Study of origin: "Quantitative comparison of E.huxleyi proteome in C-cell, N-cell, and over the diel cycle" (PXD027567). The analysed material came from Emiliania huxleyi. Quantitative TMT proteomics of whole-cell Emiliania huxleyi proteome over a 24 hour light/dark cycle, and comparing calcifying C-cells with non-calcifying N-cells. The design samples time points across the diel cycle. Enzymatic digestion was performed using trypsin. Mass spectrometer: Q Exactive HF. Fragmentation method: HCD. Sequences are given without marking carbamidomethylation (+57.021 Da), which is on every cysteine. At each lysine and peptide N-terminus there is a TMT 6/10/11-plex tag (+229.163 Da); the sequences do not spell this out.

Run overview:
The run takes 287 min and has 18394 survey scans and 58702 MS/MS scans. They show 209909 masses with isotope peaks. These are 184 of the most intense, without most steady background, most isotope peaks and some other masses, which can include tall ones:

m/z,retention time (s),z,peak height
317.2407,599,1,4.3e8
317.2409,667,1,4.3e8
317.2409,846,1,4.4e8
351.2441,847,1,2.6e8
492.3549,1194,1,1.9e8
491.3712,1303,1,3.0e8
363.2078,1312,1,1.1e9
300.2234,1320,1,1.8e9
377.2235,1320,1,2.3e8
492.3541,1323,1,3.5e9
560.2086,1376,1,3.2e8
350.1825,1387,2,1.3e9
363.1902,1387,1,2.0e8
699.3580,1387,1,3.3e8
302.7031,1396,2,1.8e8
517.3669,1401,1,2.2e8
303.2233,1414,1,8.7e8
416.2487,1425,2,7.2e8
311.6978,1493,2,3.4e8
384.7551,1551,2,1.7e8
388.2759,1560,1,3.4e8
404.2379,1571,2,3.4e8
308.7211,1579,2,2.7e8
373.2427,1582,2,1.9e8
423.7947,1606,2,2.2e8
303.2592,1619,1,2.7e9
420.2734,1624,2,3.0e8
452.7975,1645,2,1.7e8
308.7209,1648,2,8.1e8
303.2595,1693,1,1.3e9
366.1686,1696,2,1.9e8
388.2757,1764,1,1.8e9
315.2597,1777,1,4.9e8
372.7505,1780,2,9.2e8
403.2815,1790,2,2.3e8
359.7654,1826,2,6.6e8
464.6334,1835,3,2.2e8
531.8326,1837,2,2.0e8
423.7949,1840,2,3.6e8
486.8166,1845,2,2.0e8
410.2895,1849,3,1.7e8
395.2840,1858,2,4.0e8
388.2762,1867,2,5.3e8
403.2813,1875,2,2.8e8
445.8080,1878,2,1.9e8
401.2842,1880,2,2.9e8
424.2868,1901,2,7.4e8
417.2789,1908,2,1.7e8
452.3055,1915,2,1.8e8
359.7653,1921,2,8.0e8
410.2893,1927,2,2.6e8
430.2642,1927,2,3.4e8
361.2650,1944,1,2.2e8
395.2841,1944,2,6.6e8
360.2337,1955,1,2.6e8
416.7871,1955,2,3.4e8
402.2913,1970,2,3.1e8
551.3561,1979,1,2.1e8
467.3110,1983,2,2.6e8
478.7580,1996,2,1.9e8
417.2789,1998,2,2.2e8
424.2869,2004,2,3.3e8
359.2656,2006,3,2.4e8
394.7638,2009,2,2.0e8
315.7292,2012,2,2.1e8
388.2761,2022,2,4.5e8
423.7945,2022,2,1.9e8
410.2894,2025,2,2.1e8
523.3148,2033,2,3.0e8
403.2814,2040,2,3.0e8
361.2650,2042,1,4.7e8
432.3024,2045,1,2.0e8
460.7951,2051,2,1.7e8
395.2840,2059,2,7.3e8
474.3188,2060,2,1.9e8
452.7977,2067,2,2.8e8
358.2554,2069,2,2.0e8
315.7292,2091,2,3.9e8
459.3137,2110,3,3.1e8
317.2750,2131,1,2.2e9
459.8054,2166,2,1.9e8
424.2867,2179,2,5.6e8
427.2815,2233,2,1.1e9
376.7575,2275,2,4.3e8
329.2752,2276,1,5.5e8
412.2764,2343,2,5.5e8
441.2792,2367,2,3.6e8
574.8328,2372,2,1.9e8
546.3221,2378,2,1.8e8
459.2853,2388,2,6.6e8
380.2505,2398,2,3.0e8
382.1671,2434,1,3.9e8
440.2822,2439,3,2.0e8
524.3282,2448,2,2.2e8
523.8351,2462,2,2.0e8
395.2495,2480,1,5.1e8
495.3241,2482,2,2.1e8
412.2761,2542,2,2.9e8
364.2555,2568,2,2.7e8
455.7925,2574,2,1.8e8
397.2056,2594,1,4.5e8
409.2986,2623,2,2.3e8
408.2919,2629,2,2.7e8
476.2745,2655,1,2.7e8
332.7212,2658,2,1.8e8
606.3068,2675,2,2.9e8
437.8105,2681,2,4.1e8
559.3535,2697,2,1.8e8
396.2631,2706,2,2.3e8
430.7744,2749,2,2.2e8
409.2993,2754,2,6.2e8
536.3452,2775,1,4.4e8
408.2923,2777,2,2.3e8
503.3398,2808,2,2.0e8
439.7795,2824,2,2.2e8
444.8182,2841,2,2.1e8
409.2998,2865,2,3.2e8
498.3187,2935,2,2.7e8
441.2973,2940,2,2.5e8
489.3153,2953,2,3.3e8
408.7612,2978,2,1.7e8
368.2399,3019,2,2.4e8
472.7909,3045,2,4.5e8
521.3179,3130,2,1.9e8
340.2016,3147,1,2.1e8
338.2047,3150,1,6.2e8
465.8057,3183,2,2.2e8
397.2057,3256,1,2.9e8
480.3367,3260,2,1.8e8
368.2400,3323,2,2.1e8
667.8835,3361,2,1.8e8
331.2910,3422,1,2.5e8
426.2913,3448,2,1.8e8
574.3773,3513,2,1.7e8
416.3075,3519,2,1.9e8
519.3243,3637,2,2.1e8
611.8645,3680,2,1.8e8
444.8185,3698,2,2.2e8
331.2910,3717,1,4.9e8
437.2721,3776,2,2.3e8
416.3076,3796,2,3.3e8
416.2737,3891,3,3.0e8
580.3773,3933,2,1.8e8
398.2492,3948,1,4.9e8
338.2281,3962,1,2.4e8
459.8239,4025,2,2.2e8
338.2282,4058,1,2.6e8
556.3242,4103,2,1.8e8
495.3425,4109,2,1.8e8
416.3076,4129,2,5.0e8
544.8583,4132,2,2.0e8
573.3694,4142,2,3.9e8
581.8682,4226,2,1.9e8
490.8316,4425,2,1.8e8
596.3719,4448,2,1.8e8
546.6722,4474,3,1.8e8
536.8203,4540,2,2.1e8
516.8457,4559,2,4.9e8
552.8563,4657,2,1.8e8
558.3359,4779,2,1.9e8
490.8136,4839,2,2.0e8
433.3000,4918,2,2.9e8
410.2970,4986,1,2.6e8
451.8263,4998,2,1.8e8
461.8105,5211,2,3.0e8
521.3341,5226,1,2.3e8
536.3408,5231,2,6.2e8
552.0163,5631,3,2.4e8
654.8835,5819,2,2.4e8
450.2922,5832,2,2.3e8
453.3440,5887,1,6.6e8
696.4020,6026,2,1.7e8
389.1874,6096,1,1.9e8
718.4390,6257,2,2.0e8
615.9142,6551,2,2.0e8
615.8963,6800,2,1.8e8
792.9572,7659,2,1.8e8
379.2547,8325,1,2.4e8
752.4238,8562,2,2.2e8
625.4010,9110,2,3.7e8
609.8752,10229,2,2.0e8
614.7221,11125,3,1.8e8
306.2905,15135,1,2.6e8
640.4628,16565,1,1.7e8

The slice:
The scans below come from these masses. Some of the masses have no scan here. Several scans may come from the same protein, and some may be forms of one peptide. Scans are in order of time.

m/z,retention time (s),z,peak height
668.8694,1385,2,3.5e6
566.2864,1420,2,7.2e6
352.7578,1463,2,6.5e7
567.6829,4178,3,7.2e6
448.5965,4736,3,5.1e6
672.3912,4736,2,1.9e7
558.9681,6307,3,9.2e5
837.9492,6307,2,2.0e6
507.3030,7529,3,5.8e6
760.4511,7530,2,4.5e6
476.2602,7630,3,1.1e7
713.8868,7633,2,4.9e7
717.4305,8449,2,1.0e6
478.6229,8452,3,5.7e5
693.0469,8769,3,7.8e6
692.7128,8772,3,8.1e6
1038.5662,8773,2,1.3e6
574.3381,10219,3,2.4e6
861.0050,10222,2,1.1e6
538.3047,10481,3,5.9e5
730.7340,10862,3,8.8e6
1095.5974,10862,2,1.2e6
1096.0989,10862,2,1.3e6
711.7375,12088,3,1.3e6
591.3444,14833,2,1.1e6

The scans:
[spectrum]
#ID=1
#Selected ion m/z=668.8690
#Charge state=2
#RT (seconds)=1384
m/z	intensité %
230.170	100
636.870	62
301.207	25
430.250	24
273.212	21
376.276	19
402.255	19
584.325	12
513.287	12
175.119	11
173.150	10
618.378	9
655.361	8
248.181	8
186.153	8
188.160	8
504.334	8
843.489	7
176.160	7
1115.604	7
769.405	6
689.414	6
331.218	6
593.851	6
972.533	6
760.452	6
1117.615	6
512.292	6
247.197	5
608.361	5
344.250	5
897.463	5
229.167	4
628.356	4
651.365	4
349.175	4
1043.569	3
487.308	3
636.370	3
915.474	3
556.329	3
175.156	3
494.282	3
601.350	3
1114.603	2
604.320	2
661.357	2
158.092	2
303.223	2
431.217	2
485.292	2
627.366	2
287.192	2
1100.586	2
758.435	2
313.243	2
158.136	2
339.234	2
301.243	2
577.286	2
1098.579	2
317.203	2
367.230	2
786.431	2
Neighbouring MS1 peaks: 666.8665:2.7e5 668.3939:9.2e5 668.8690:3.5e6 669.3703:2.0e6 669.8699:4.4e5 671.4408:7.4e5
What each peak is: 376.276 [y1] | 504.334 [y2] | 618.378 [y3] | 689.414 [y4] | 760.452 [y5] | 301.207 [b1] | 430.250 [b2] | 577.286 [b3] | 487.308 [y2-NH3] | 601.350 [y3-NH3] | 843.489 [y6-CH4SO] | 972.533 [y7-CH4SO] | 513.287 [b3-CH4SO] | 584.325 [b4-CH4SO] | 655.361 [b5-CH4SO] | 769.405 [b6-CH4SO] | 897.463 [b7-CH4SO] | 273.212 [a1] | 402.255 [a2] | 636.870 [prec-CH4SO++] | 230.170 [cleaved tag]
Call: AEM[Oxidation]AANQK
Confidence in the match: 0.99
Other contenders: none found
From: Uncharacterized protein (EHUX00137_LOCUS20652, A0A7S3SGX2)

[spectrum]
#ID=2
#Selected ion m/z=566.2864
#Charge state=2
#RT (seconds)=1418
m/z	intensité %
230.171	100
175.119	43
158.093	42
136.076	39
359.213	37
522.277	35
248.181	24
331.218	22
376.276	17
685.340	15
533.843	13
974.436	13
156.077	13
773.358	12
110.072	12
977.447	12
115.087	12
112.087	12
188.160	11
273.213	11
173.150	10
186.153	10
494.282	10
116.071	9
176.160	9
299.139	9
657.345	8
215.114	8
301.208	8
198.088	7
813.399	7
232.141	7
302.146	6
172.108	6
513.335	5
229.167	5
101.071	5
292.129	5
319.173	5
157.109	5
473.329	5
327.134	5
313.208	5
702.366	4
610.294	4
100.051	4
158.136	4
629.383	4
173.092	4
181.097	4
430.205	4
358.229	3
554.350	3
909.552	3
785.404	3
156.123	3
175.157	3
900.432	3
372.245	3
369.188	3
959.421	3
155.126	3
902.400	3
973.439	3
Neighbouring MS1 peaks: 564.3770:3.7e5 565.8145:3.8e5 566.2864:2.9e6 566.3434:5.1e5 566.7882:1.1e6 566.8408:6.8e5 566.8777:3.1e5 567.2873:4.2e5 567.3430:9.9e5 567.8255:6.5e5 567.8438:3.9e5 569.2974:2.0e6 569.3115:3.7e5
What each peak is: 175.119 [y1] | 232.141 [y2] | 319.173 [y3] | 610.294 [y5] | 773.358 [y6] | 359.213 [b1] | 522.277 [b2] | 685.340 [b3] | 813.399 [b4] | 900.432 [b5] | 157.109 [y1-H2O] | 158.093 [y1-NH3] | 215.114 [y2-NH3] | 302.146 [y3-NH3] | 430.205 [y4-NH3] | 331.218 [a1] | 494.282 [a2] | 657.345 [a3] | 785.404 [a4] | 292.129 [internal YQ] | 299.139 [internal YY-CO] | 327.134 [internal YY] | 101.071 [immonium Q] | 112.087 [immonium R-NH3] | 136.076 [immonium Y] | 230.171 [cleaved tag]
Call: EYYQSGR
Confidence in the match: 0.99
Other contenders: none found
From: Uncharacterized protein (EHUX00137_LOCUS20652, A0A7S3SGX2)

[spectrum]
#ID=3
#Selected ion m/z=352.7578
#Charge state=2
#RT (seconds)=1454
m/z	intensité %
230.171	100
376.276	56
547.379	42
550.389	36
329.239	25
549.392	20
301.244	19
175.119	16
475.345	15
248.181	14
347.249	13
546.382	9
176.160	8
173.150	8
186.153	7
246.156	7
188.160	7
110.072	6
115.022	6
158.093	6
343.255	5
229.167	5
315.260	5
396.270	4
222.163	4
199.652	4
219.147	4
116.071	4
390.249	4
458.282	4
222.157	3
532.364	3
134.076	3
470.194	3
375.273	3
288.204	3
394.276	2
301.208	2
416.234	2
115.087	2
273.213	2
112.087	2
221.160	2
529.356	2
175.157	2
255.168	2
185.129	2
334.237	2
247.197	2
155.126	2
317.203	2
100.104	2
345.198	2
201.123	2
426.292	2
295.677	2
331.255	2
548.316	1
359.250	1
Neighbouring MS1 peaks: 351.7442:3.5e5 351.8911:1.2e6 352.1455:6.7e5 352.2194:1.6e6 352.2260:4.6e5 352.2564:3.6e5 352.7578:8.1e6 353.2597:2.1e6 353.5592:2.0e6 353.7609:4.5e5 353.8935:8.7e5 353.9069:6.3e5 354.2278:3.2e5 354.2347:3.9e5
What each peak is: no assignments
Call: unidentified

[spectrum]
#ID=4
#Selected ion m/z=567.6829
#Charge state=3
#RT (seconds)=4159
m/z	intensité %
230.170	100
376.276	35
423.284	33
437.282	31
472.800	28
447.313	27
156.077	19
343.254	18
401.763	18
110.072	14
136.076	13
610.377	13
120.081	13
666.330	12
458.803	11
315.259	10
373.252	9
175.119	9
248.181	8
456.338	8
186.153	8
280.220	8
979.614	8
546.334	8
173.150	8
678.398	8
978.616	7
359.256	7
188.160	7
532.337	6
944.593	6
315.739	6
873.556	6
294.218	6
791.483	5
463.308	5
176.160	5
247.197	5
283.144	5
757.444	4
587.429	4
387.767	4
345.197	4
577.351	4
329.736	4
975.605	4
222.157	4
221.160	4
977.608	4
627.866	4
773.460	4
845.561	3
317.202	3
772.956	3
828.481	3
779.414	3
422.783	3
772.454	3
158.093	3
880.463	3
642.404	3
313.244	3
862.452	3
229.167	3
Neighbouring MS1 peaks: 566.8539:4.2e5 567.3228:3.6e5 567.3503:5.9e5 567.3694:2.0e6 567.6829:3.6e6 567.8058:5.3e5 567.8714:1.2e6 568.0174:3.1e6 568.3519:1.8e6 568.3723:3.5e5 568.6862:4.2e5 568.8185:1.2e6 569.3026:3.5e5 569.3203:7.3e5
What each peak is: 376.276 [y1] | 447.313 [y2] | 610.377 [y3] | 757.444 [y4] | 828.481 [y5] | 587.429 [b1] | 294.218 [b1++] | 329.736 [b2++] | 373.252 [b3++] | 401.763 [b4++] | 873.556 [b5] | 437.282 [b5++] | 944.593 [b6] | 472.800 [b6++] | 546.334 [b7++] | 627.866 [b8++] | 845.561 [a5] | 120.081 [immonium F] | 136.076 [immonium Y] | 230.170 [cleaved tag]
Call: KASGAAFYAK
Confidence in the match: 0.99
Other contenders: none found
From: Uncharacterized protein (EHUX00137_LOCUS42486, R1C5H6)

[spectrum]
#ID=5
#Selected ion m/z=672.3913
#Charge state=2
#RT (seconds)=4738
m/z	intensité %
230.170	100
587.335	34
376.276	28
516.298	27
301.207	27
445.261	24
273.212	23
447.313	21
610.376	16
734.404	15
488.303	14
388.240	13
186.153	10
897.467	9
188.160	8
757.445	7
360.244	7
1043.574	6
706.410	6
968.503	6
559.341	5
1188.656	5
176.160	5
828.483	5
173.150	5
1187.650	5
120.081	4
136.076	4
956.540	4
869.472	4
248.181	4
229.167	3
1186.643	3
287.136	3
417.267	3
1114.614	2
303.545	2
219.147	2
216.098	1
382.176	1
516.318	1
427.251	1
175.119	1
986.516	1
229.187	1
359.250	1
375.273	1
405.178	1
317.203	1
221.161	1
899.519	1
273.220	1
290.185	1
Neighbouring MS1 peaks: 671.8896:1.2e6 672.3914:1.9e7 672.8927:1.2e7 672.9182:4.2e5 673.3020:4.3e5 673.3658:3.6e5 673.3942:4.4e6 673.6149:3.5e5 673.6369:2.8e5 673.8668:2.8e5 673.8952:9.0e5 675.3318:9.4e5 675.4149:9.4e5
Against scan 4, the neutral mass is about 357.26 Da lighter. Recurring here: scan 4's y1, y2, y3, y4 and y5. Shifted by that mass: scan 4's b5 to 516.298 (b4 here), b6 to 587.335 (b5 here).
What each peak is: 376.276 [y1] | 447.313 [y2] | 610.376 [y3] | 757.445 [y4] | 828.483 [y5] | 899.519 [y6] | 956.540 [y7] | 1043.574 [y8] | 301.207 [b1] | 388.240 [b2] | 445.261 [b3] | 516.298 [b4] | 587.335 [b5] | 734.404 [b6] | 897.467 [b7] | 968.503 [b8] | 359.250 [y1-NH3] | 427.251 [b3-H2O] | 273.212 [a1] | 360.244 [a2] | 417.267 [a3] | 488.303 [a4] | 559.341 [a5] | 706.410 [a6] | 869.472 [a7] | 216.098 [internal SGA] | 287.136 [internal SGAA] | 382.176 [internal AFY] | 120.081 [immonium F] | 136.076 [immonium Y] | 230.170 [cleaved tag]
Call: ASGAAFYAK
Confidence in the match: 0.99
Other contenders: none found
From: Uncharacterized protein (EHUX00137_LOCUS42486, R1C5H6)

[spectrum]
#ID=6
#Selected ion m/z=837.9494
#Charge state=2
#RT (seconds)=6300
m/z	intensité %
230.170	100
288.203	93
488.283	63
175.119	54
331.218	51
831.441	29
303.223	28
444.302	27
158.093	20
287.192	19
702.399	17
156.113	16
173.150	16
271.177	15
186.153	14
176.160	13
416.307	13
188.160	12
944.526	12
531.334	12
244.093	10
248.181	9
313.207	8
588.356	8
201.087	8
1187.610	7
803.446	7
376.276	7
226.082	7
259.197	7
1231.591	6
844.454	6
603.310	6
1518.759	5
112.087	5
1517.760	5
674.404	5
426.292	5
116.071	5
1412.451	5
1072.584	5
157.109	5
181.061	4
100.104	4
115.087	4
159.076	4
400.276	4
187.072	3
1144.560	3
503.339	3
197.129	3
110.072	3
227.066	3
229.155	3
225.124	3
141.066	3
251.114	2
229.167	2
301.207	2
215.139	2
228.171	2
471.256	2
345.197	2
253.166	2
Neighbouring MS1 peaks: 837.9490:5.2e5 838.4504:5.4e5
What each peak is: 175.119 [y1] | 288.203 [y2] | 488.283 [y4] | 603.310 [y5] | 844.454 [y7] | 1144.560 [y10] | 1231.591 [y11] | 331.218 [b1] | 444.302 [b2] | 531.334 [b3] | 588.356 [b4] | 702.399 [b5] | 831.441 [b6] | 944.526 [b7] | 1072.584 [b8] | 1187.610 [b9] | 157.109 [y1-H2O] | 158.093 [y1-NH3] | 271.177 [y2-NH3] | 471.256 [y4-NH3] | 426.292 [b2-H2O] | 303.223 [a1] | 416.307 [a2] | 503.339 [a3] | 674.404 [a5] | 803.446 [a6] | 159.076 [internal DA-CO] | 187.072 [internal DA] | 201.087 [internal AE] | 226.082 [internal NE-H2O] | 244.093 [internal NE] | 112.087 [immonium R-NH3] | 230.170 [cleaved tag]
Call: TISGNEIQDAELR
Confidence in the match: 0.99
Other contenders: none found
From: Uncharacterized protein (EHUX00137_LOCUS42486, R1C5H6)

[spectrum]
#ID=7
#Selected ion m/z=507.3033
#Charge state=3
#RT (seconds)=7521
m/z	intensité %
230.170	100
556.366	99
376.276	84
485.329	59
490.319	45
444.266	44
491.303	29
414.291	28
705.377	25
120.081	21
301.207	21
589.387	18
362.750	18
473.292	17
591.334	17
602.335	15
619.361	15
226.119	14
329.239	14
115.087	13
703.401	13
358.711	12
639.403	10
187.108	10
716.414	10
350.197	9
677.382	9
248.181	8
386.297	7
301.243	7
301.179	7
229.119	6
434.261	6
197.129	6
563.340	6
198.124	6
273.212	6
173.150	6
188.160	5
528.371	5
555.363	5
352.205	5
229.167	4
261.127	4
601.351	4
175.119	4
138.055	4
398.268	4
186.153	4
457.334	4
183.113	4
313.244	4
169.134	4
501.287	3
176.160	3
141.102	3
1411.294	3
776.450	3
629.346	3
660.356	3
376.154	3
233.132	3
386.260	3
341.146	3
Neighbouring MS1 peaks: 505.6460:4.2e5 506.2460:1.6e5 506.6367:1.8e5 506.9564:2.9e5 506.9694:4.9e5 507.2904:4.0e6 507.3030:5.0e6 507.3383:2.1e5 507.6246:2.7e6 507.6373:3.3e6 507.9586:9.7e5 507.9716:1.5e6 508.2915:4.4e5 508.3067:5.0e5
What each peak is: 376.276 [y1] | 490.319 [y2] | 589.387 [y3] | 301.207 [b1] | 414.291 [b2] | 485.329 [b3] | 556.366 [b4] | 703.401 [b5] | 473.292 [y2-NH3] | 639.403 [b5-CH4SO] | 273.212 [a1] | 386.297 [a2] | 457.334 [a3] | 528.371 [a4] | 229.119 [internal LD] | 233.132 [internal M[Oxidation]L-CO] | 261.127 [internal M[Oxidation]L] | 376.154 [internal M[Oxidation]LD] | 230.170 [cleaved tag]
Call: AIAAM[Oxidation]LDVNK
Confidence in the match: 0.99
Other contenders: none found
From: Uncharacterized protein (EHUX00137_LOCUS42486, R1C5H6)
Likely also present: VDFNVPQDK, 3+, precursor 507.29. Ions: 444.266 [b2] | 491.303 [y2] | 591.334 [b3] | 619.361 [y3] | 705.377 [b4] | 716.414 [y4]

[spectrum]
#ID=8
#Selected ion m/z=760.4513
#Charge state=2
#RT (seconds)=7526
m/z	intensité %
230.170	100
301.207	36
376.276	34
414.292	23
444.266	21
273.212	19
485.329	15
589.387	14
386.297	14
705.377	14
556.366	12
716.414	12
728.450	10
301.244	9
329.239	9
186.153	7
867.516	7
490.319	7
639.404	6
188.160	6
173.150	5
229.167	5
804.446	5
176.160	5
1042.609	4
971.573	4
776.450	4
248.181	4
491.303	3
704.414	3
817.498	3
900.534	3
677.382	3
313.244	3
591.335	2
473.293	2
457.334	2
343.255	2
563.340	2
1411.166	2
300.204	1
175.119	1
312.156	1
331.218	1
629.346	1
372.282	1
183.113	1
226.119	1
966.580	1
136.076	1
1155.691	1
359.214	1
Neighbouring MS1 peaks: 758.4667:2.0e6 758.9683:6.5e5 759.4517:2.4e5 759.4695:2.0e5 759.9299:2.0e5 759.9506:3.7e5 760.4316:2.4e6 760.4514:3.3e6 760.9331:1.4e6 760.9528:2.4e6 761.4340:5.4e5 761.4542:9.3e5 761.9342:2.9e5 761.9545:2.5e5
The same neutral mass as scan 7, at another charge and at about the same time. The peaks in common include that scan's b1, b2, b3, b4, y1, y2 and y3.
What each peak is: 376.276 [y1] | 490.319 [y2] | 589.387 [y3] | 704.414 [y4] | 817.498 [y5] | 301.207 [b1] | 414.292 [b2] | 485.329 [b3] | 556.366 [b4] | 473.293 [y2-NH3] | 900.534 [y6-CH4SO] | 971.573 [y7-CH4SO] | 1042.609 [y8-CH4SO] | 1155.691 [y9-CH4SO] | 639.404 [b5-CH4SO] | 867.516 [b7-CH4SO] | 966.580 [b8-CH4SO] | 273.212 [a1] | 386.297 [a2] | 457.334 [a3] | 728.450 [prec-CH4SO++] | 230.170 [cleaved tag]
Call: AIAAM[Oxidation]LDVNK
Confidence in the match: 0.99
Other contenders: none found
From: Uncharacterized protein (EHUX00137_LOCUS42486, R1C5H6)
Likely also present: VDFNVPQDK, 2+, precursor 760.43. Ions: 444.266 [b2] | 491.303 [y2] | 591.335 [b3] | 705.377 [b4] | 716.414 [y4] | 804.446 [b5]

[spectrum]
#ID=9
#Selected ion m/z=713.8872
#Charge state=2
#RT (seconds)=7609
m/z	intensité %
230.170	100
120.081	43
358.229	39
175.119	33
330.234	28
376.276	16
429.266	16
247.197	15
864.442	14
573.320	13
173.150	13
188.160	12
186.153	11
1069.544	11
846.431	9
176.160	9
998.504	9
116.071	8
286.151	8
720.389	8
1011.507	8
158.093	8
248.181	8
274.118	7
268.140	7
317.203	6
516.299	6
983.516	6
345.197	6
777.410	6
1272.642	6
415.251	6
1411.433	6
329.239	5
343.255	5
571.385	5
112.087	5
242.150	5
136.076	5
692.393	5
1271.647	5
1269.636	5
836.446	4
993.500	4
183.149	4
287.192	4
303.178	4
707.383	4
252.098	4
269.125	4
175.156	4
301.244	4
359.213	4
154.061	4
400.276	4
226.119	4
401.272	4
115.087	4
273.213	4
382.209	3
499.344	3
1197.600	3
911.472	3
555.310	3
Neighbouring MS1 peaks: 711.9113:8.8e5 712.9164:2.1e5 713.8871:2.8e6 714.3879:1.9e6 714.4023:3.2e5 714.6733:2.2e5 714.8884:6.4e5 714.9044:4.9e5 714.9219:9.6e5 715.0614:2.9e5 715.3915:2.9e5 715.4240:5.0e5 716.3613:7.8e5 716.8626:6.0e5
What each peak is: 175.119 [y1] | 303.178 [y2] | 707.383 [y6] | 911.472 [y8] | 998.504 [y9] | 1069.544 [y10] | 358.229 [b1] | 429.266 [b2] | 516.299 [b3] | 573.320 [b4] | 720.389 [b5] | 777.410 [b6] | 864.442 [b7] | 1011.507 [b8] | 158.093 [y1-NH3] | 286.151 [y2-NH3] | 836.446 [y7-H2O] | 555.310 [b4-H2O] | 846.431 [b7-H2O] | 993.500 [b8-H2O] | 330.234 [a1] | 401.272 [a2] | 692.393 [a5] | 983.516 [a8] | 242.150 [internal LQ] | 112.087 [immonium R-NH3] | 120.081 [immonium F] | 230.170 [cleaved tag]
Call: QASGFGSFLQR
Confidence in the match: 0.99
Other contenders: none found
From: Uncharacterized protein (EHUX00137_LOCUS20652, A0A7S3SGX2)

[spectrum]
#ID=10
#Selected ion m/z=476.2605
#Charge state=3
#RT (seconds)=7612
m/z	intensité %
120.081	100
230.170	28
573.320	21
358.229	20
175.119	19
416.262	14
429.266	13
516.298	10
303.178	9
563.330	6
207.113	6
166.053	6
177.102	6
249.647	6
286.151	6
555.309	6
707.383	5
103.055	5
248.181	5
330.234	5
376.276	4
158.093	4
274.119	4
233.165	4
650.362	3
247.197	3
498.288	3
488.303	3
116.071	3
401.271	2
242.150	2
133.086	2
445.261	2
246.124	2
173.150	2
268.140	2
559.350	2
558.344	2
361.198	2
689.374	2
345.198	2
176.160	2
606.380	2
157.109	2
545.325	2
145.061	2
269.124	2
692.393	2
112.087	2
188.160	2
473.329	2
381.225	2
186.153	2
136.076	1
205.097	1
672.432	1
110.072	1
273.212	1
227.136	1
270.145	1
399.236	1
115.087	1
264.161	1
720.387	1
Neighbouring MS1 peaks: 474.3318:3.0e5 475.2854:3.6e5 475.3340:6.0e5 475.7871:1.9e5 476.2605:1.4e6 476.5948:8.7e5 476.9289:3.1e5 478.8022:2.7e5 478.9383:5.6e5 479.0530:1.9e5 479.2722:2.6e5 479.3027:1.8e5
The same neutral mass as scan 9, at another charge and at about the same time. The peaks in common include scan 9's b1, b2, b3, b4, b5, y1, y2 and y6.
What each peak is: 175.119 [y1] | 303.178 [y2] | 416.262 [y3] | 563.330 [y4] | 650.362 [y5] | 707.383 [y6] | 358.229 [b1] | 429.266 [b2] | 516.298 [b3] | 573.320 [b4] | 720.387 [b5] | 157.109 [y1-H2O] | 158.093 [y1-NH3] | 286.151 [y2-NH3] | 399.236 [y3-NH3] | 689.374 [y6-H2O] | 498.288 [b3-H2O] | 555.309 [b4-H2O] | 330.234 [a1] | 401.271 [a2] | 488.303 [a3] | 545.325 [a4] | 692.393 [a5] | 145.061 [internal SG] | 177.102 [internal GF-CO] | 205.097 [internal GF] | 242.150 [internal LQ] | 112.087 [immonium R-NH3] | 120.081 [immonium F] | 230.170 [cleaved tag]
Call: QASGFGSFLQR
Confidence in the match: 0.99
Other contenders: none found
From: Uncharacterized protein (EHUX00137_LOCUS20652, A0A7S3SGX2)

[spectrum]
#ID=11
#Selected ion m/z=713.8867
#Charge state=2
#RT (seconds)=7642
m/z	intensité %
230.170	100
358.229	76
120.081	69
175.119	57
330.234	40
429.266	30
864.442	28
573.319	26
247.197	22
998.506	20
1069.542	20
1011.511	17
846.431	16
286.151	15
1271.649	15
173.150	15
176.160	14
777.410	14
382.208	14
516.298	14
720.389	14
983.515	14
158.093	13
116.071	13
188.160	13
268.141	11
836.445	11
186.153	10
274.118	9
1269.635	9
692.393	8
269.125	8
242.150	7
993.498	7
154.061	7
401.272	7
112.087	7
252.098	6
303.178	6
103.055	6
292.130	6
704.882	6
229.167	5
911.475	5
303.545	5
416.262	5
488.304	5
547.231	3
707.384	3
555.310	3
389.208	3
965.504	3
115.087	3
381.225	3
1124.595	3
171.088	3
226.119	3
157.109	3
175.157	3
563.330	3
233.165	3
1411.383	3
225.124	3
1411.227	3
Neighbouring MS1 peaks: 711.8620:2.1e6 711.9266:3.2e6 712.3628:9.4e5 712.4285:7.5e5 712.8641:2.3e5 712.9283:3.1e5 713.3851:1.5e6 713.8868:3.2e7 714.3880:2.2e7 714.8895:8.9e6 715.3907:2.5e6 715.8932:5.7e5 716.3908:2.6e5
Same neutral mass as scan 10, at another charge. Recurring here: that scan's b3, b4, b5, y1, y2, y3, y4 and y6.
What each peak is: 175.119 [y1] | 303.178 [y2] | 416.262 [y3] | 563.330 [y4] | 707.384 [y6] | 911.475 [y8] | 998.506 [y9] | 1069.542 [y10] | 358.229 [b1] | 429.266 [b2] | 516.298 [b3] | 573.319 [b4] | 720.389 [b5] | 777.410 [b6] | 864.442 [b7] | 1011.511 [b8] | 1124.595 [b9] | 157.109 [y1-H2O] | 158.093 [y1-NH3] | 286.151 [y2-NH3] | 836.445 [y7-H2O] | 555.310 [b4-H2O] | 846.431 [b7-H2O] | 993.498 [b8-H2O] | 330.234 [a1] | 401.272 [a2] | 488.304 [a3] | 692.393 [a5] | 983.515 [a8] | 704.882 [prec-H2O++] | 242.150 [internal LQ] | 274.118 [internal SGF-H2O] | 292.130 [internal SGF] | 112.087 [immonium R-NH3] | 120.081 [immonium F] | 230.170 [cleaved tag]
Call: QASGFGSFLQR
Confidence in the match: 0.99
Other contenders: none found
From: Uncharacterized protein (EHUX00137_LOCUS20652, A0A7S3SGX2)

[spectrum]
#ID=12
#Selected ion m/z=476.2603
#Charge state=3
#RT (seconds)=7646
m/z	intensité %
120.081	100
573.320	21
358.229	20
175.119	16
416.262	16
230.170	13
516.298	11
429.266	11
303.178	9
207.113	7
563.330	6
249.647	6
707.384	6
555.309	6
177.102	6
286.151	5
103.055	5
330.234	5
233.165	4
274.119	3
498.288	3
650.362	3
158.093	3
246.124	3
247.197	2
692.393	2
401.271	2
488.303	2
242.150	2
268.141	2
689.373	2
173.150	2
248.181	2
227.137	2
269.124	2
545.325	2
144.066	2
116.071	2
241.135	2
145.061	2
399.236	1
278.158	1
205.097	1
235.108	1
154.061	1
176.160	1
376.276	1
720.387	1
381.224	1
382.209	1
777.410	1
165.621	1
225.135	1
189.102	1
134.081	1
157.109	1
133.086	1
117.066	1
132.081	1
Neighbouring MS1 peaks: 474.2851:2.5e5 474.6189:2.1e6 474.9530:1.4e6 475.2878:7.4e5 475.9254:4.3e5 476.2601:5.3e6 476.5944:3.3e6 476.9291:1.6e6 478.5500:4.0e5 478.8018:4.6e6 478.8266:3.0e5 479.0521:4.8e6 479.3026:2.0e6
The same neutral mass as scan 11, at another charge and at about the same time. Shared peaks include that scan's b4, b5, b6, y1, y2, y3, y4 and y6.
What each peak is: 175.119 [y1] | 303.178 [y2] | 416.262 [y3] | 563.330 [y4] | 650.362 [y5] | 707.384 [y6] | 358.229 [b1] | 429.266 [b2] | 516.298 [b3] | 573.320 [b4] | 720.387 [b5] | 777.410 [b6] | 157.109 [y1-H2O] | 158.093 [y1-NH3] | 286.151 [y2-NH3] | 399.236 [y3-NH3] | 689.373 [y6-H2O] | 498.288 [b3-H2O] | 555.309 [b4-H2O] | 330.234 [a1] | 401.271 [a2] | 488.303 [a3] | 545.325 [a4] | 692.393 [a5] | 117.066 [internal SG-CO] | 145.061 [internal SG] | 177.102 [internal GF-CO] | 205.097 [internal GF] | 207.113 [internal SF-CO] | 235.108 [internal SF] | 242.150 [internal LQ] | 120.081 [immonium F] | 230.170 [cleaved tag]
Call: QASGFGSFLQR
Confidence in the match: 0.99
Other contenders: none found
From: Uncharacterized protein (EHUX00137_LOCUS20652, A0A7S3SGX2)

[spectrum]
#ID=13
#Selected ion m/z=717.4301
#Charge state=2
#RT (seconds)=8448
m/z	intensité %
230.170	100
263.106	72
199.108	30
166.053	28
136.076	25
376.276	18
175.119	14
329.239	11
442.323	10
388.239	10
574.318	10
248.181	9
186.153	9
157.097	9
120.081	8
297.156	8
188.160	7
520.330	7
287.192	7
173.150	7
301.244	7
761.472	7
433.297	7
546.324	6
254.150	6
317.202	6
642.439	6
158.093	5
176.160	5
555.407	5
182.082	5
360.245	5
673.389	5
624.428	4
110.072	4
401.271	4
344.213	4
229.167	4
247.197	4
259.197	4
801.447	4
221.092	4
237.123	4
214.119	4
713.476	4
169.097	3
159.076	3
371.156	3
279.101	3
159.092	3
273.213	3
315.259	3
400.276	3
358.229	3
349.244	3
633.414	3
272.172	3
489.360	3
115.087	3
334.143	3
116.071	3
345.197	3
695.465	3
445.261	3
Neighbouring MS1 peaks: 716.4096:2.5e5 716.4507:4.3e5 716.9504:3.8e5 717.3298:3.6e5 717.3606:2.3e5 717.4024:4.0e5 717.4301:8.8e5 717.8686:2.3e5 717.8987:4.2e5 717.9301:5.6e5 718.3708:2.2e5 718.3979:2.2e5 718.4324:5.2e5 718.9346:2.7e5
What each peak is: 376.276 [y1] | 433.297 [y2] | 520.330 [y3] | 633.414 [y4] | 761.472 [y6] | 287.192 [b1] | 388.239 [b2] | 574.318 [b3] | 673.389 [b4] | 801.447 [b6] | 344.213 [y5-NH3++] | 259.197 [a1] | 360.245 [a2] | 546.324 [a3] | 159.092 [immonium W] | 230.170 [cleaved tag]
Call: GTWVGALSGK
Confidence in the match: 0.99
Other contenders: none found
From: Peptide-methionine (R)-S-oxide reductase (EHUX00137_LOCUS45005, A0A7S3TVK9)

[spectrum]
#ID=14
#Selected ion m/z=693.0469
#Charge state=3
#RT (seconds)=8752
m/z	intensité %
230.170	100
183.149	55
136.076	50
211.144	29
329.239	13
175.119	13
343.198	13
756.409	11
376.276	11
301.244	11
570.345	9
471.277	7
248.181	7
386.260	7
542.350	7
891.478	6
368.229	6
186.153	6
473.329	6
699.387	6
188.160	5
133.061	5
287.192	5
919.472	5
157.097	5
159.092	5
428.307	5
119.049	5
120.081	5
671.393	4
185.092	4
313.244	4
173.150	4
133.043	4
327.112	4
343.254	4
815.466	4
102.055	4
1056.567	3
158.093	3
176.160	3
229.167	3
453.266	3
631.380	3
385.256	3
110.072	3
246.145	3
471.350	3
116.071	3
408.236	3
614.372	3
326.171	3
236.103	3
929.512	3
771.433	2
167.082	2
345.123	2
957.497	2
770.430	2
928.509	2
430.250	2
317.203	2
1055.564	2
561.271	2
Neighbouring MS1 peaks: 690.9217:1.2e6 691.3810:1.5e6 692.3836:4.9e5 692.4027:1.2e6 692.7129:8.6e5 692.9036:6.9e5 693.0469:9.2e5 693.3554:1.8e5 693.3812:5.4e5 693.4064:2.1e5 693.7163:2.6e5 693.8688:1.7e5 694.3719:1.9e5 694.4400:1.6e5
What each peak is: 133.061 [y1] | 246.145 [y2] | 343.198 [y3] | 287.192 [b1] | 471.277 [b3] | 570.345 [b4] | 699.387 [b5] | 756.409 [b6] | 919.472 [b7] | 326.171 [y3-NH3] | 453.266 [b3-H2O] | 542.350 [a4] | 671.393 [a5] | 891.478 [a7] | 327.112 [internal PSC-H2O] | 345.123 [internal PSC] | 631.380 [internal CLK] | 815.466 [internal PSCLK] | 102.055 [immonium E] | 133.043 [immonium C(cam)] | 136.076 [immonium Y] | 230.170 [cleaved tag]
Call: GPSVEGYPSCLKPIN selected as M+1
Confidence in the match: 0.99
Other contenders: none found
From: Uncharacterized protein (EHUX00137_LOCUS42486, R1C5H6)

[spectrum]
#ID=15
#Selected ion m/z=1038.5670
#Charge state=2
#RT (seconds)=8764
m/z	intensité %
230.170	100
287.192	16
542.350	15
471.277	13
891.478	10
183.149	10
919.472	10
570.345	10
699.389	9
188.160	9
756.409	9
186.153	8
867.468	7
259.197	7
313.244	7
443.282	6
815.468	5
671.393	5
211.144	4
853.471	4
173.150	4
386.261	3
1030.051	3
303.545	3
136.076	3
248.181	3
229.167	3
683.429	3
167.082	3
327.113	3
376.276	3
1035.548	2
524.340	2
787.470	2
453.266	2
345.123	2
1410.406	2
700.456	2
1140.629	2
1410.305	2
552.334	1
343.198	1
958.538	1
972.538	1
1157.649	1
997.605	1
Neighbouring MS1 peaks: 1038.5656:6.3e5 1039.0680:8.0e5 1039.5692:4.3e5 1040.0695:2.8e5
What each peak is: 343.198 [y3] | 700.456 [y4] | 1157.649 [y8] | 287.192 [b1] | 471.277 [b3] | 570.345 [b4] | 699.389 [b5] | 756.409 [b6] | 919.472 [b7] | 867.468 [b12++] | 972.538 [b14++] | 683.429 [y4-NH3] | 1140.629 [y8-NH3] | 453.266 [b3-H2O] | 552.334 [b4-H2O] | 259.197 [a1] | 443.282 [a3] | 542.350 [a4] | 671.393 [a5] | 891.478 [a7] | 1030.051 [prec-NH3++] | 327.113 [internal PSC-H2O] | 345.123 [internal PSC] | 815.468 [internal PSCLK] | 136.076 [immonium Y] | 230.170 [cleaved tag]
Call: GPSVEGYPSCLKPIN
Confidence in the match: 0.99
Other contenders: none found
From: Uncharacterized protein (EHUX00137_LOCUS42486, R1C5H6)

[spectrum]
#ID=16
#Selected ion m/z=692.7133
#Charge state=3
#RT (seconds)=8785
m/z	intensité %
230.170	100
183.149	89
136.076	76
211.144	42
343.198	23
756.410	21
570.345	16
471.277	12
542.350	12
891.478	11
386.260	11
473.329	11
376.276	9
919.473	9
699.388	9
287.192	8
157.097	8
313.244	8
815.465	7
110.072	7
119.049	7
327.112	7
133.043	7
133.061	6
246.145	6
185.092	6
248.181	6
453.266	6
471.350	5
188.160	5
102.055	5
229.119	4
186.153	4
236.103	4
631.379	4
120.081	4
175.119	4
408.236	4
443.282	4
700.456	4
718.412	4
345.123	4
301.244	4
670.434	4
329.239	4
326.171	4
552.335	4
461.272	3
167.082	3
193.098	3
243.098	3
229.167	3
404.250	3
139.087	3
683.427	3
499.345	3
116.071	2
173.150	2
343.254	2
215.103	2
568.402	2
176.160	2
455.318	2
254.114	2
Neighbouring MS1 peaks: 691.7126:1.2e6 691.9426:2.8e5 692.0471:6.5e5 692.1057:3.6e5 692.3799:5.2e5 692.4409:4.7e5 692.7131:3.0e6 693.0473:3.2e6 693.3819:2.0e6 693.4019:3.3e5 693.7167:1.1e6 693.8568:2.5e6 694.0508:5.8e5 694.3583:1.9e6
The same neutral mass as scan 15, in a different charge state and at about the same time. Shared peaks include scan 15's b1, b3, b4, b5, b6, b7, y3 and y4.
What each peak is: 133.061 [y1] | 246.145 [y2] | 343.198 [y3] | 700.456 [y4] | 287.192 [b1] | 471.277 [b3] | 570.345 [b4] | 699.388 [b5] | 756.410 [b6] | 919.473 [b7] | 229.119 [y2-NH3] | 326.171 [y3-NH3] | 683.427 [y4-NH3] | 453.266 [b3-H2O] | 552.335 [b4-H2O] | 443.282 [a3] | 542.350 [a4] | 891.478 [a7] | 327.112 [internal PSC-H2O] | 345.123 [internal PSC] | 568.402 [internal LKP] | 631.379 [internal CLK] | 718.412 [internal SCLK] | 815.465 [internal PSCLK] | 102.055 [immonium E] | 133.043 [immonium C(cam)] | 136.076 [immonium Y] | 230.170 [cleaved tag]
Call: GPSVEGYPSCLKPIN
Confidence in the match: 0.99
Other contenders: none found
From: Uncharacterized protein (EHUX00137_LOCUS42486, R1C5H6)

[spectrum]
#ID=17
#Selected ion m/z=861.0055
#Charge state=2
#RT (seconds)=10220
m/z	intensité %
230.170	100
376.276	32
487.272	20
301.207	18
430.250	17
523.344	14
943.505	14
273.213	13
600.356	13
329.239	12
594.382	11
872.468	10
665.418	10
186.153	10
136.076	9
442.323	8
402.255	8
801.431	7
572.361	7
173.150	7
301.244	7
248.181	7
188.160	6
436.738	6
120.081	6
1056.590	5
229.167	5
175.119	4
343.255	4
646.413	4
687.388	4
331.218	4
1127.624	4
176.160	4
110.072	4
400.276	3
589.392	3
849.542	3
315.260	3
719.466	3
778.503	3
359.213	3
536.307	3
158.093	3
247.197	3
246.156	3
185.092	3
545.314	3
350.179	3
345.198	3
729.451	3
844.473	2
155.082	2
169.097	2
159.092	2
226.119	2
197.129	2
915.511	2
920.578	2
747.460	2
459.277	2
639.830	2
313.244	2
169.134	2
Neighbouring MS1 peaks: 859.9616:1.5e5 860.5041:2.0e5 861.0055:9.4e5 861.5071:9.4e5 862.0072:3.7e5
What each peak is: 376.276 [y1] | 523.344 [y2] | 594.382 [y3] | 665.418 [y4] | 778.503 [y5] | 849.542 [y6] | 920.578 [y7] | 301.207 [b1] | 430.250 [b2] | 487.272 [b3] | 600.356 [b4] | 687.388 [b5] | 801.431 [b6] | 872.468 [b7] | 943.505 [b8] | 1056.590 [b9] | 1127.624 [b10] | 273.213 [a1] | 402.255 [a2] | 459.277 [a3] | 572.361 [a4] | 844.473 [a7] | 915.511 [a8] | 120.081 [immonium F] | 230.170 [cleaved tag]
Call: AEGLSNAAIAAFK
Confidence in the match: 0.99
Other contenders: none found
From: Uncharacterized protein (EMIHUDRAFT_105366, R1BKF8)

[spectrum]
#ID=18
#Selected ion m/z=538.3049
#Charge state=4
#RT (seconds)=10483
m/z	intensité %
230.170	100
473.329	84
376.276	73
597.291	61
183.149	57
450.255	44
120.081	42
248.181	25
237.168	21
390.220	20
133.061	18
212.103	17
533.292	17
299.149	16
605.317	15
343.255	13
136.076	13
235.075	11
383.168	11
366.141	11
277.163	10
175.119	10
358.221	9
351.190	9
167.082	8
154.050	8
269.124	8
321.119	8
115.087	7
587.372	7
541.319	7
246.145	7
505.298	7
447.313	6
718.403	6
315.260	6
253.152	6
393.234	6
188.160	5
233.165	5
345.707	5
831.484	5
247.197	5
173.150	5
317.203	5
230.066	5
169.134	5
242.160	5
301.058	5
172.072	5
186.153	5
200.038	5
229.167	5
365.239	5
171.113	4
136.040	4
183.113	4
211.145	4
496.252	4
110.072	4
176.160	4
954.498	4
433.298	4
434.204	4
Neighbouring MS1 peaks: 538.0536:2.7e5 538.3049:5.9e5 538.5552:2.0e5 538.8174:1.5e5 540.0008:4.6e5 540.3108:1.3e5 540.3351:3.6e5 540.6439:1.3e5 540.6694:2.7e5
What each peak is: 376.276 [y1] | 473.329 [y2] | 237.168 [y2++] | 587.372 [y3] | 393.234 [b1] | 450.255 [b2] | 597.291 [b3] | 954.498 [b6] | 533.292 [b3-CH4SO] | 365.239 [a1] | 172.072 [internal NG] | 183.149 [internal PI-CO] | 211.145 [internal PI] | 212.103 [internal PN] | 269.124 [internal PNG] | 383.168 [internal PNGN] | 496.252 [internal PNGNI] | 120.081 [immonium F] | 136.076 [immonium Y] | 230.170 [cleaved tag]
Call: YGM[Oxidation]PIFLPNGNINPK selected as M+1
Confidence in the match: 0.99
Other contenders: none found
From: Uncharacterized protein (EHUX00137_LOCUS20652, A0A7S3SGX2)

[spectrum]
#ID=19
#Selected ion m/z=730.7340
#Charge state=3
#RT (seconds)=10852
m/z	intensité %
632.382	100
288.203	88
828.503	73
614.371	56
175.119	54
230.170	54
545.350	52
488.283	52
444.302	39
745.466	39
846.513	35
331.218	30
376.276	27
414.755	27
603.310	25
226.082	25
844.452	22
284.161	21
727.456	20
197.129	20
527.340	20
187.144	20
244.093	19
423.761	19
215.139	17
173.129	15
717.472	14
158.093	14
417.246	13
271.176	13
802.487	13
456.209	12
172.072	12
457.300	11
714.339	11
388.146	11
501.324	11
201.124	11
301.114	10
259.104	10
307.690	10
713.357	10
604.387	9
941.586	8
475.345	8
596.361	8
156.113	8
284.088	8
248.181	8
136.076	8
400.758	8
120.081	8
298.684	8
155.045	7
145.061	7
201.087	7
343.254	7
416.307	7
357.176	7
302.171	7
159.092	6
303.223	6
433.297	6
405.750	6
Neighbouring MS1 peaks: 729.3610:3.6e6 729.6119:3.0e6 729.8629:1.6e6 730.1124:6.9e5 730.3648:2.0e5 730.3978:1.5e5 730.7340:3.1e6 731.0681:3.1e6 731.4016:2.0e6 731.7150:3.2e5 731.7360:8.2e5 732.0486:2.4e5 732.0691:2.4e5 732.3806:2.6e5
Compared with scan 6, this peptide measures about 515.30 Da heavier. The peaks in common include scan 6's b1, b2, y1, y2, y4, y5 and y7.
What each peak is: 175.119 [y1] | 288.203 [y2] | 417.246 [y3] | 488.283 [y4] | 603.310 [y5] | 844.452 [y7] | 331.218 [b1] | 444.302 [b2] | 545.350 [b3] | 632.382 [b4] | 745.466 [b5] | 846.513 [b6] | 158.093 [y1-NH3] | 271.176 [y2-NH3] | 713.357 [y6-H2O] | 714.339 [y6-NH3] | 527.340 [b3-H2O] | 614.371 [b4-H2O] | 727.456 [b5-H2O] | 828.503 [b6-H2O] | 941.586 [b7-H2O] | 303.223 [a1] | 416.307 [a2] | 604.387 [a4] | 717.472 [a5] | 145.061 [internal SG] | 172.072 [internal GN] | 173.129 [internal SL-CO] | 187.144 [internal LT-CO] | 197.129 [internal LT-H2O] | 201.087 [internal AE] | 201.124 [internal SL] | 215.139 [internal LT] | 226.082 [internal NE-H2O] | 244.093 [internal NE] | 259.104 [internal SGN] | 284.161 [internal LTS-H2O] | 301.114 [internal GNE] | 302.171 [internal LTS] | 357.176 [internal NEI] | 388.146 [internal SGNE] | 230.170 [cleaved tag]
Call: TLTSLTISGNEIQDAELR
Confidence in the match: 0.99
Other contenders: none found
From: Uncharacterized protein (EHUX00137_LOCUS42486, R1C5H6)

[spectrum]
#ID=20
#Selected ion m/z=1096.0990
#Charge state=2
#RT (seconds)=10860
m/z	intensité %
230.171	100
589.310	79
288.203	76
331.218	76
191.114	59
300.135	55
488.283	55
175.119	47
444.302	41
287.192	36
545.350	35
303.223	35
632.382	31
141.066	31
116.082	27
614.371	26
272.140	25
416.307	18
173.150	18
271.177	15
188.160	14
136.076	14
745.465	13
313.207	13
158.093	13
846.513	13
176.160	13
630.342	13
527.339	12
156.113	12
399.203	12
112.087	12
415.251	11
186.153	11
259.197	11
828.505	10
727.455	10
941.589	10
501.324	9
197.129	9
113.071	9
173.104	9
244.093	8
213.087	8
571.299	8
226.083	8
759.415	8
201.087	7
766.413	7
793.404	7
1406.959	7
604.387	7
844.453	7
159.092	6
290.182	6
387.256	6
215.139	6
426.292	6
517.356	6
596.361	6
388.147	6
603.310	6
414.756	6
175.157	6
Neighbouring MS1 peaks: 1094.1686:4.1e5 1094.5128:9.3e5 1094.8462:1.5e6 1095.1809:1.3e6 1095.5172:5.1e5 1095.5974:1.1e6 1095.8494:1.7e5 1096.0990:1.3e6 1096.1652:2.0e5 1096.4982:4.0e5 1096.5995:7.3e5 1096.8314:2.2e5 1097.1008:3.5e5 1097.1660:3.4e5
What each peak is: 175.119 [y1] | 288.203 [y2] | 488.283 [y4] | 603.310 [y5] | 844.453 [y7] | 331.218 [b1] | 444.302 [b2] | 545.350 [b3] | 632.382 [b4] | 745.465 [b5] | 846.513 [b6] | 158.093 [y1-NH3] | 271.177 [y2-NH3] | 426.292 [b2-H2O] | 527.339 [b3-H2O] | 614.371 [b4-H2O] | 727.455 [b5-H2O] | 828.505 [b6-H2O] | 941.589 [b7-H2O] | 303.223 [a1] | 416.307 [a2] | 517.356 [a3] | 604.387 [a4] | 197.129 [internal LT-H2O] | 201.087 [internal AE] | 215.139 [internal LT] | 226.083 [internal NE-H2O] | 244.093 [internal NE] | 388.147 [internal SGNE] | 112.087 [immonium R-NH3] | 230.171 [cleaved tag]
Call: TLTSLTISGNEIQDAELR selected as M+1
Confidence in the match: 0.99
Other contenders: none found
From: Uncharacterized protein (EHUX00137_LOCUS42486, R1C5H6)

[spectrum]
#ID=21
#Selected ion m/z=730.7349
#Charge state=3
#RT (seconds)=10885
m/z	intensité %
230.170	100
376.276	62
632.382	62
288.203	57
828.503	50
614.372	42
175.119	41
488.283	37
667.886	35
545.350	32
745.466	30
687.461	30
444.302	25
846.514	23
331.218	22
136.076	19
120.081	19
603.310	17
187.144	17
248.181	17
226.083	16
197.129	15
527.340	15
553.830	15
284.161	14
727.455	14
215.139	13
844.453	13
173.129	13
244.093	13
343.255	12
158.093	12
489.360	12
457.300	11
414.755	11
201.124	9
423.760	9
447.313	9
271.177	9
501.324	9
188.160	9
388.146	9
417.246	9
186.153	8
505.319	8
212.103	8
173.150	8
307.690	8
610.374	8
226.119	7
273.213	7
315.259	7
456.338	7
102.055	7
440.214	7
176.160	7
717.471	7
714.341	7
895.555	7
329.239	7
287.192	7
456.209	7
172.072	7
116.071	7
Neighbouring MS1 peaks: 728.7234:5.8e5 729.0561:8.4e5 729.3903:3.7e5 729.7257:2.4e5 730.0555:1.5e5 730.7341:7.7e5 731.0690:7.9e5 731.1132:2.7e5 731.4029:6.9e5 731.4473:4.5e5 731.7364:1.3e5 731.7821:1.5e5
The same precursor as scan 19. Recurring here: that scan's b5, b6, y1, y2, y3, y4, y5 and y7.
What each peak is: 175.119 [y1] | 288.203 [y2] | 417.246 [y3] | 488.283 [y4] | 603.310 [y5] | 844.453 [y7] | 331.218 [b1] | 444.302 [b2] | 545.350 [b3] | 632.382 [b4] | 745.466 [b5] | 846.514 [b6] | 158.093 [y1-NH3] | 271.177 [y2-NH3] | 714.341 [y6-NH3] | 527.340 [b3-H2O] | 614.372 [b4-H2O] | 727.455 [b5-H2O] | 828.503 [b6-H2O] | 717.471 [a5] | 172.072 [internal GN] | 173.129 [internal SL-CO] | 187.144 [internal LT-CO] | 197.129 [internal LT-H2O] | 201.124 [internal SL] | 215.139 [internal LT] | 226.083 [internal NE-H2O] | 244.093 [internal NE] | 388.146 [internal SGNE] | 102.055 [immonium E] | 230.170 [cleaved tag]
Call: TLTSLTISGNEIQDAELR
Confidence in the match: 0.99
Other contenders: none found
From: Uncharacterized protein (EHUX00137_LOCUS42486, R1C5H6)

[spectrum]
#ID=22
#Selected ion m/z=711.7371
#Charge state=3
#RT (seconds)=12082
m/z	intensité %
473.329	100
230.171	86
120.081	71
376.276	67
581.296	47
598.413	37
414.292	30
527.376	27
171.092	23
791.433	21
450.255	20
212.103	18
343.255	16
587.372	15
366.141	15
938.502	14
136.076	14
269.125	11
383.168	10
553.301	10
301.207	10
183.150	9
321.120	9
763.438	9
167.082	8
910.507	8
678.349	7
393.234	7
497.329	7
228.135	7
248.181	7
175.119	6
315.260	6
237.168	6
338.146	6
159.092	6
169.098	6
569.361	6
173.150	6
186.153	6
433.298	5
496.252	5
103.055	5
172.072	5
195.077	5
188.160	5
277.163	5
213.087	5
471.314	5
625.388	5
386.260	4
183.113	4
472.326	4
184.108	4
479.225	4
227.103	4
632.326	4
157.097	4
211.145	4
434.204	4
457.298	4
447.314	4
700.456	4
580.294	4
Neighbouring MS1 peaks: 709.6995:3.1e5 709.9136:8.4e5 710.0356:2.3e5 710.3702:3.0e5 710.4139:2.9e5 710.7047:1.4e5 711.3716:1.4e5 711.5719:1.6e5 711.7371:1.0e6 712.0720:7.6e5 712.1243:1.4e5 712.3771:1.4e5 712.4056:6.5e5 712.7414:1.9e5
What each peak is: 376.276 [y1] | 473.329 [y2] | 237.168 [y2++] | 587.372 [y3] | 700.456 [y4] | 393.234 [b1] | 450.255 [b2] | 581.296 [b3] | 678.349 [b4] | 791.433 [b5] | 938.502 [b6] | 569.361 [y3-H2O] | 553.301 [a3] | 763.438 [a5] | 910.507 [a6] | 172.072 [internal NG] | 183.150 [internal PI-CO] | 184.108 [internal PN-CO] | 211.145 [internal PI] | 212.103 [internal PN] | 228.135 [internal NI] | 269.125 [internal PNG] | 383.168 [internal PNGN] | 496.252 [internal PNGNI] | 120.081 [immonium F] | 136.076 [immonium Y] | 230.171 [cleaved tag]
Call: YGMPIFLPNGNINPK
Confidence in the match: 0.99
Other contenders: none found
From: Uncharacterized protein (EHUX00137_LOCUS20652, A0A7S3SGX2)

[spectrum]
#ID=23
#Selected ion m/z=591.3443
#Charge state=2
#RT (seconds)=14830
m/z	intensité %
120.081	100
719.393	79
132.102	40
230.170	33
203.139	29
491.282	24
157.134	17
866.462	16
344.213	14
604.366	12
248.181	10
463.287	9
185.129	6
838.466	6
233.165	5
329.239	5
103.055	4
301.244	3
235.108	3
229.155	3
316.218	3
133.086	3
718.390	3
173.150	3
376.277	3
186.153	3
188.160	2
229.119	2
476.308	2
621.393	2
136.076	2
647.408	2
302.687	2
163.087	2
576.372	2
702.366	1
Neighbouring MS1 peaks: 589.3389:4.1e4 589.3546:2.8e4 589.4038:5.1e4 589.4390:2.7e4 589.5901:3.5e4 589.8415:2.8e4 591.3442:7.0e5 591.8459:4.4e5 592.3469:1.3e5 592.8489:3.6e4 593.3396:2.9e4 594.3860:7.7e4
What each peak is: 132.102 [y1] | 203.139 [y2] | 463.287 [y4] | 838.466 [y7] | 344.213 [b1] | 491.282 [b2] | 604.366 [b3] | 719.393 [b4] | 866.462 [b5] | 185.129 [y2-H2O] | 702.366 [b4-NH3] | 576.372 [a3] | 229.119 [internal LD] | 120.081 [immonium F] | 230.170 [cleaved tag]
Call: NFLDFIAL
Confidence in the match: 0.99
Other contenders: none found
From: Uncharacterized protein (EMIHUDRAFT_105366, R1BKF8)

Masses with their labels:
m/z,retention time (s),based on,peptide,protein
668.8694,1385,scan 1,AEM[Oxidation]AANQK,Uncharacterized protein (A0A7S3SGX2)
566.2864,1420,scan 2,EYYQSGR,Uncharacterized protein (A0A7S3SGX2)
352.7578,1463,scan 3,no label,-
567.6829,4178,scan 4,KASGAAFYAK,Uncharacterized protein (R1C5H6)
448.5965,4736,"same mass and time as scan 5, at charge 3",ASGAAFYAK,Uncharacterized protein (R1C5H6)
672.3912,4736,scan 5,ASGAAFYAK,Uncharacterized protein (R1C5H6)
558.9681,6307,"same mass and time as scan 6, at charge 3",TISGNEIQDAELR,Uncharacterized protein (R1C5H6)
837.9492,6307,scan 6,TISGNEIQDAELR,Uncharacterized protein (R1C5H6)
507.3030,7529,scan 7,AIAAM[Oxidation]LDVNK,Uncharacterized protein (R1C5H6)
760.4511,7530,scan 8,AIAAM[Oxidation]LDVNK,Uncharacterized protein (R1C5H6)
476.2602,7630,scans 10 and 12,QASGFGSFLQR,Uncharacterized protein (A0A7S3SGX2)
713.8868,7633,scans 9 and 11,QASGFGSFLQR,Uncharacterized protein (A0A7S3SGX2)
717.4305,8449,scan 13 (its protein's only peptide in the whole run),GTWVGALSGK,Peptide-methionine (R)-S-oxide reductase (A0A7S3TVK9) (rests on one peptide)
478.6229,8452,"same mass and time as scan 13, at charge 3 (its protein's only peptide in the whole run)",GTWVGALSGK,Peptide-methionine (R)-S-oxide reductase (A0A7S3TVK9) (rests on one peptide)
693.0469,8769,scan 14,GPSVEGYPSCLKPIN selected as M+1,Uncharacterized protein (R1C5H6)
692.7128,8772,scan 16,GPSVEGYPSCLKPIN,Uncharacterized protein (R1C5H6)
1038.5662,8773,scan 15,GPSVEGYPSCLKPIN,Uncharacterized protein (R1C5H6)
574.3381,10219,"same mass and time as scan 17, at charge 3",AEGLSNAAIAAFK,Uncharacterized protein (R1BKF8)
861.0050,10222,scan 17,AEGLSNAAIAAFK,Uncharacterized protein (R1BKF8)
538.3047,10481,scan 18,YGM[Oxidation]PIFLPNGNINPK selected as M+1,Uncharacterized protein (A0A7S3SGX2)
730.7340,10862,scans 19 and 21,TLTSLTISGNEIQDAELR,Uncharacterized protein (R1C5H6)
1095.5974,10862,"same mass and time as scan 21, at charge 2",TLTSLTISGNEIQDAELR,Uncharacterized protein (R1C5H6)
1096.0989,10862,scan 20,TLTSLTISGNEIQDAELR selected as M+1,Uncharacterized protein (R1C5H6)
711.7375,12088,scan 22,YGMPIFLPNGNINPK,Uncharacterized protein (A0A7S3SGX2)
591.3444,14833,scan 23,NFLDFIAL,Uncharacterized protein (R1BKF8)

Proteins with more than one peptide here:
- Scans 1, 2, 9, 10, 11, 12, 18 and 22: 4 peptides of Uncharacterized protein (EHUX00137_LOCUS20652, A0A7S3SGX2). These scans cover residues 81-91, 101-115, 122-129 and 166-172 of its 172 residues.
- Scans 4, 5, 6, 7, 8, 14, 15, 16, 19, 20 and 21: 6 peptides of Uncharacterized protein (EHUX00137_LOCUS42486, R1C5H6). These scans cover residues 174-201 and 208-232 of its 232 residues.
- Scans 17 and 23: 2 peptides of Uncharacterized protein (EMIHUDRAFT_105366, R1BKF8). These scans cover residues 27-39 and 131-138 of its 141 residues.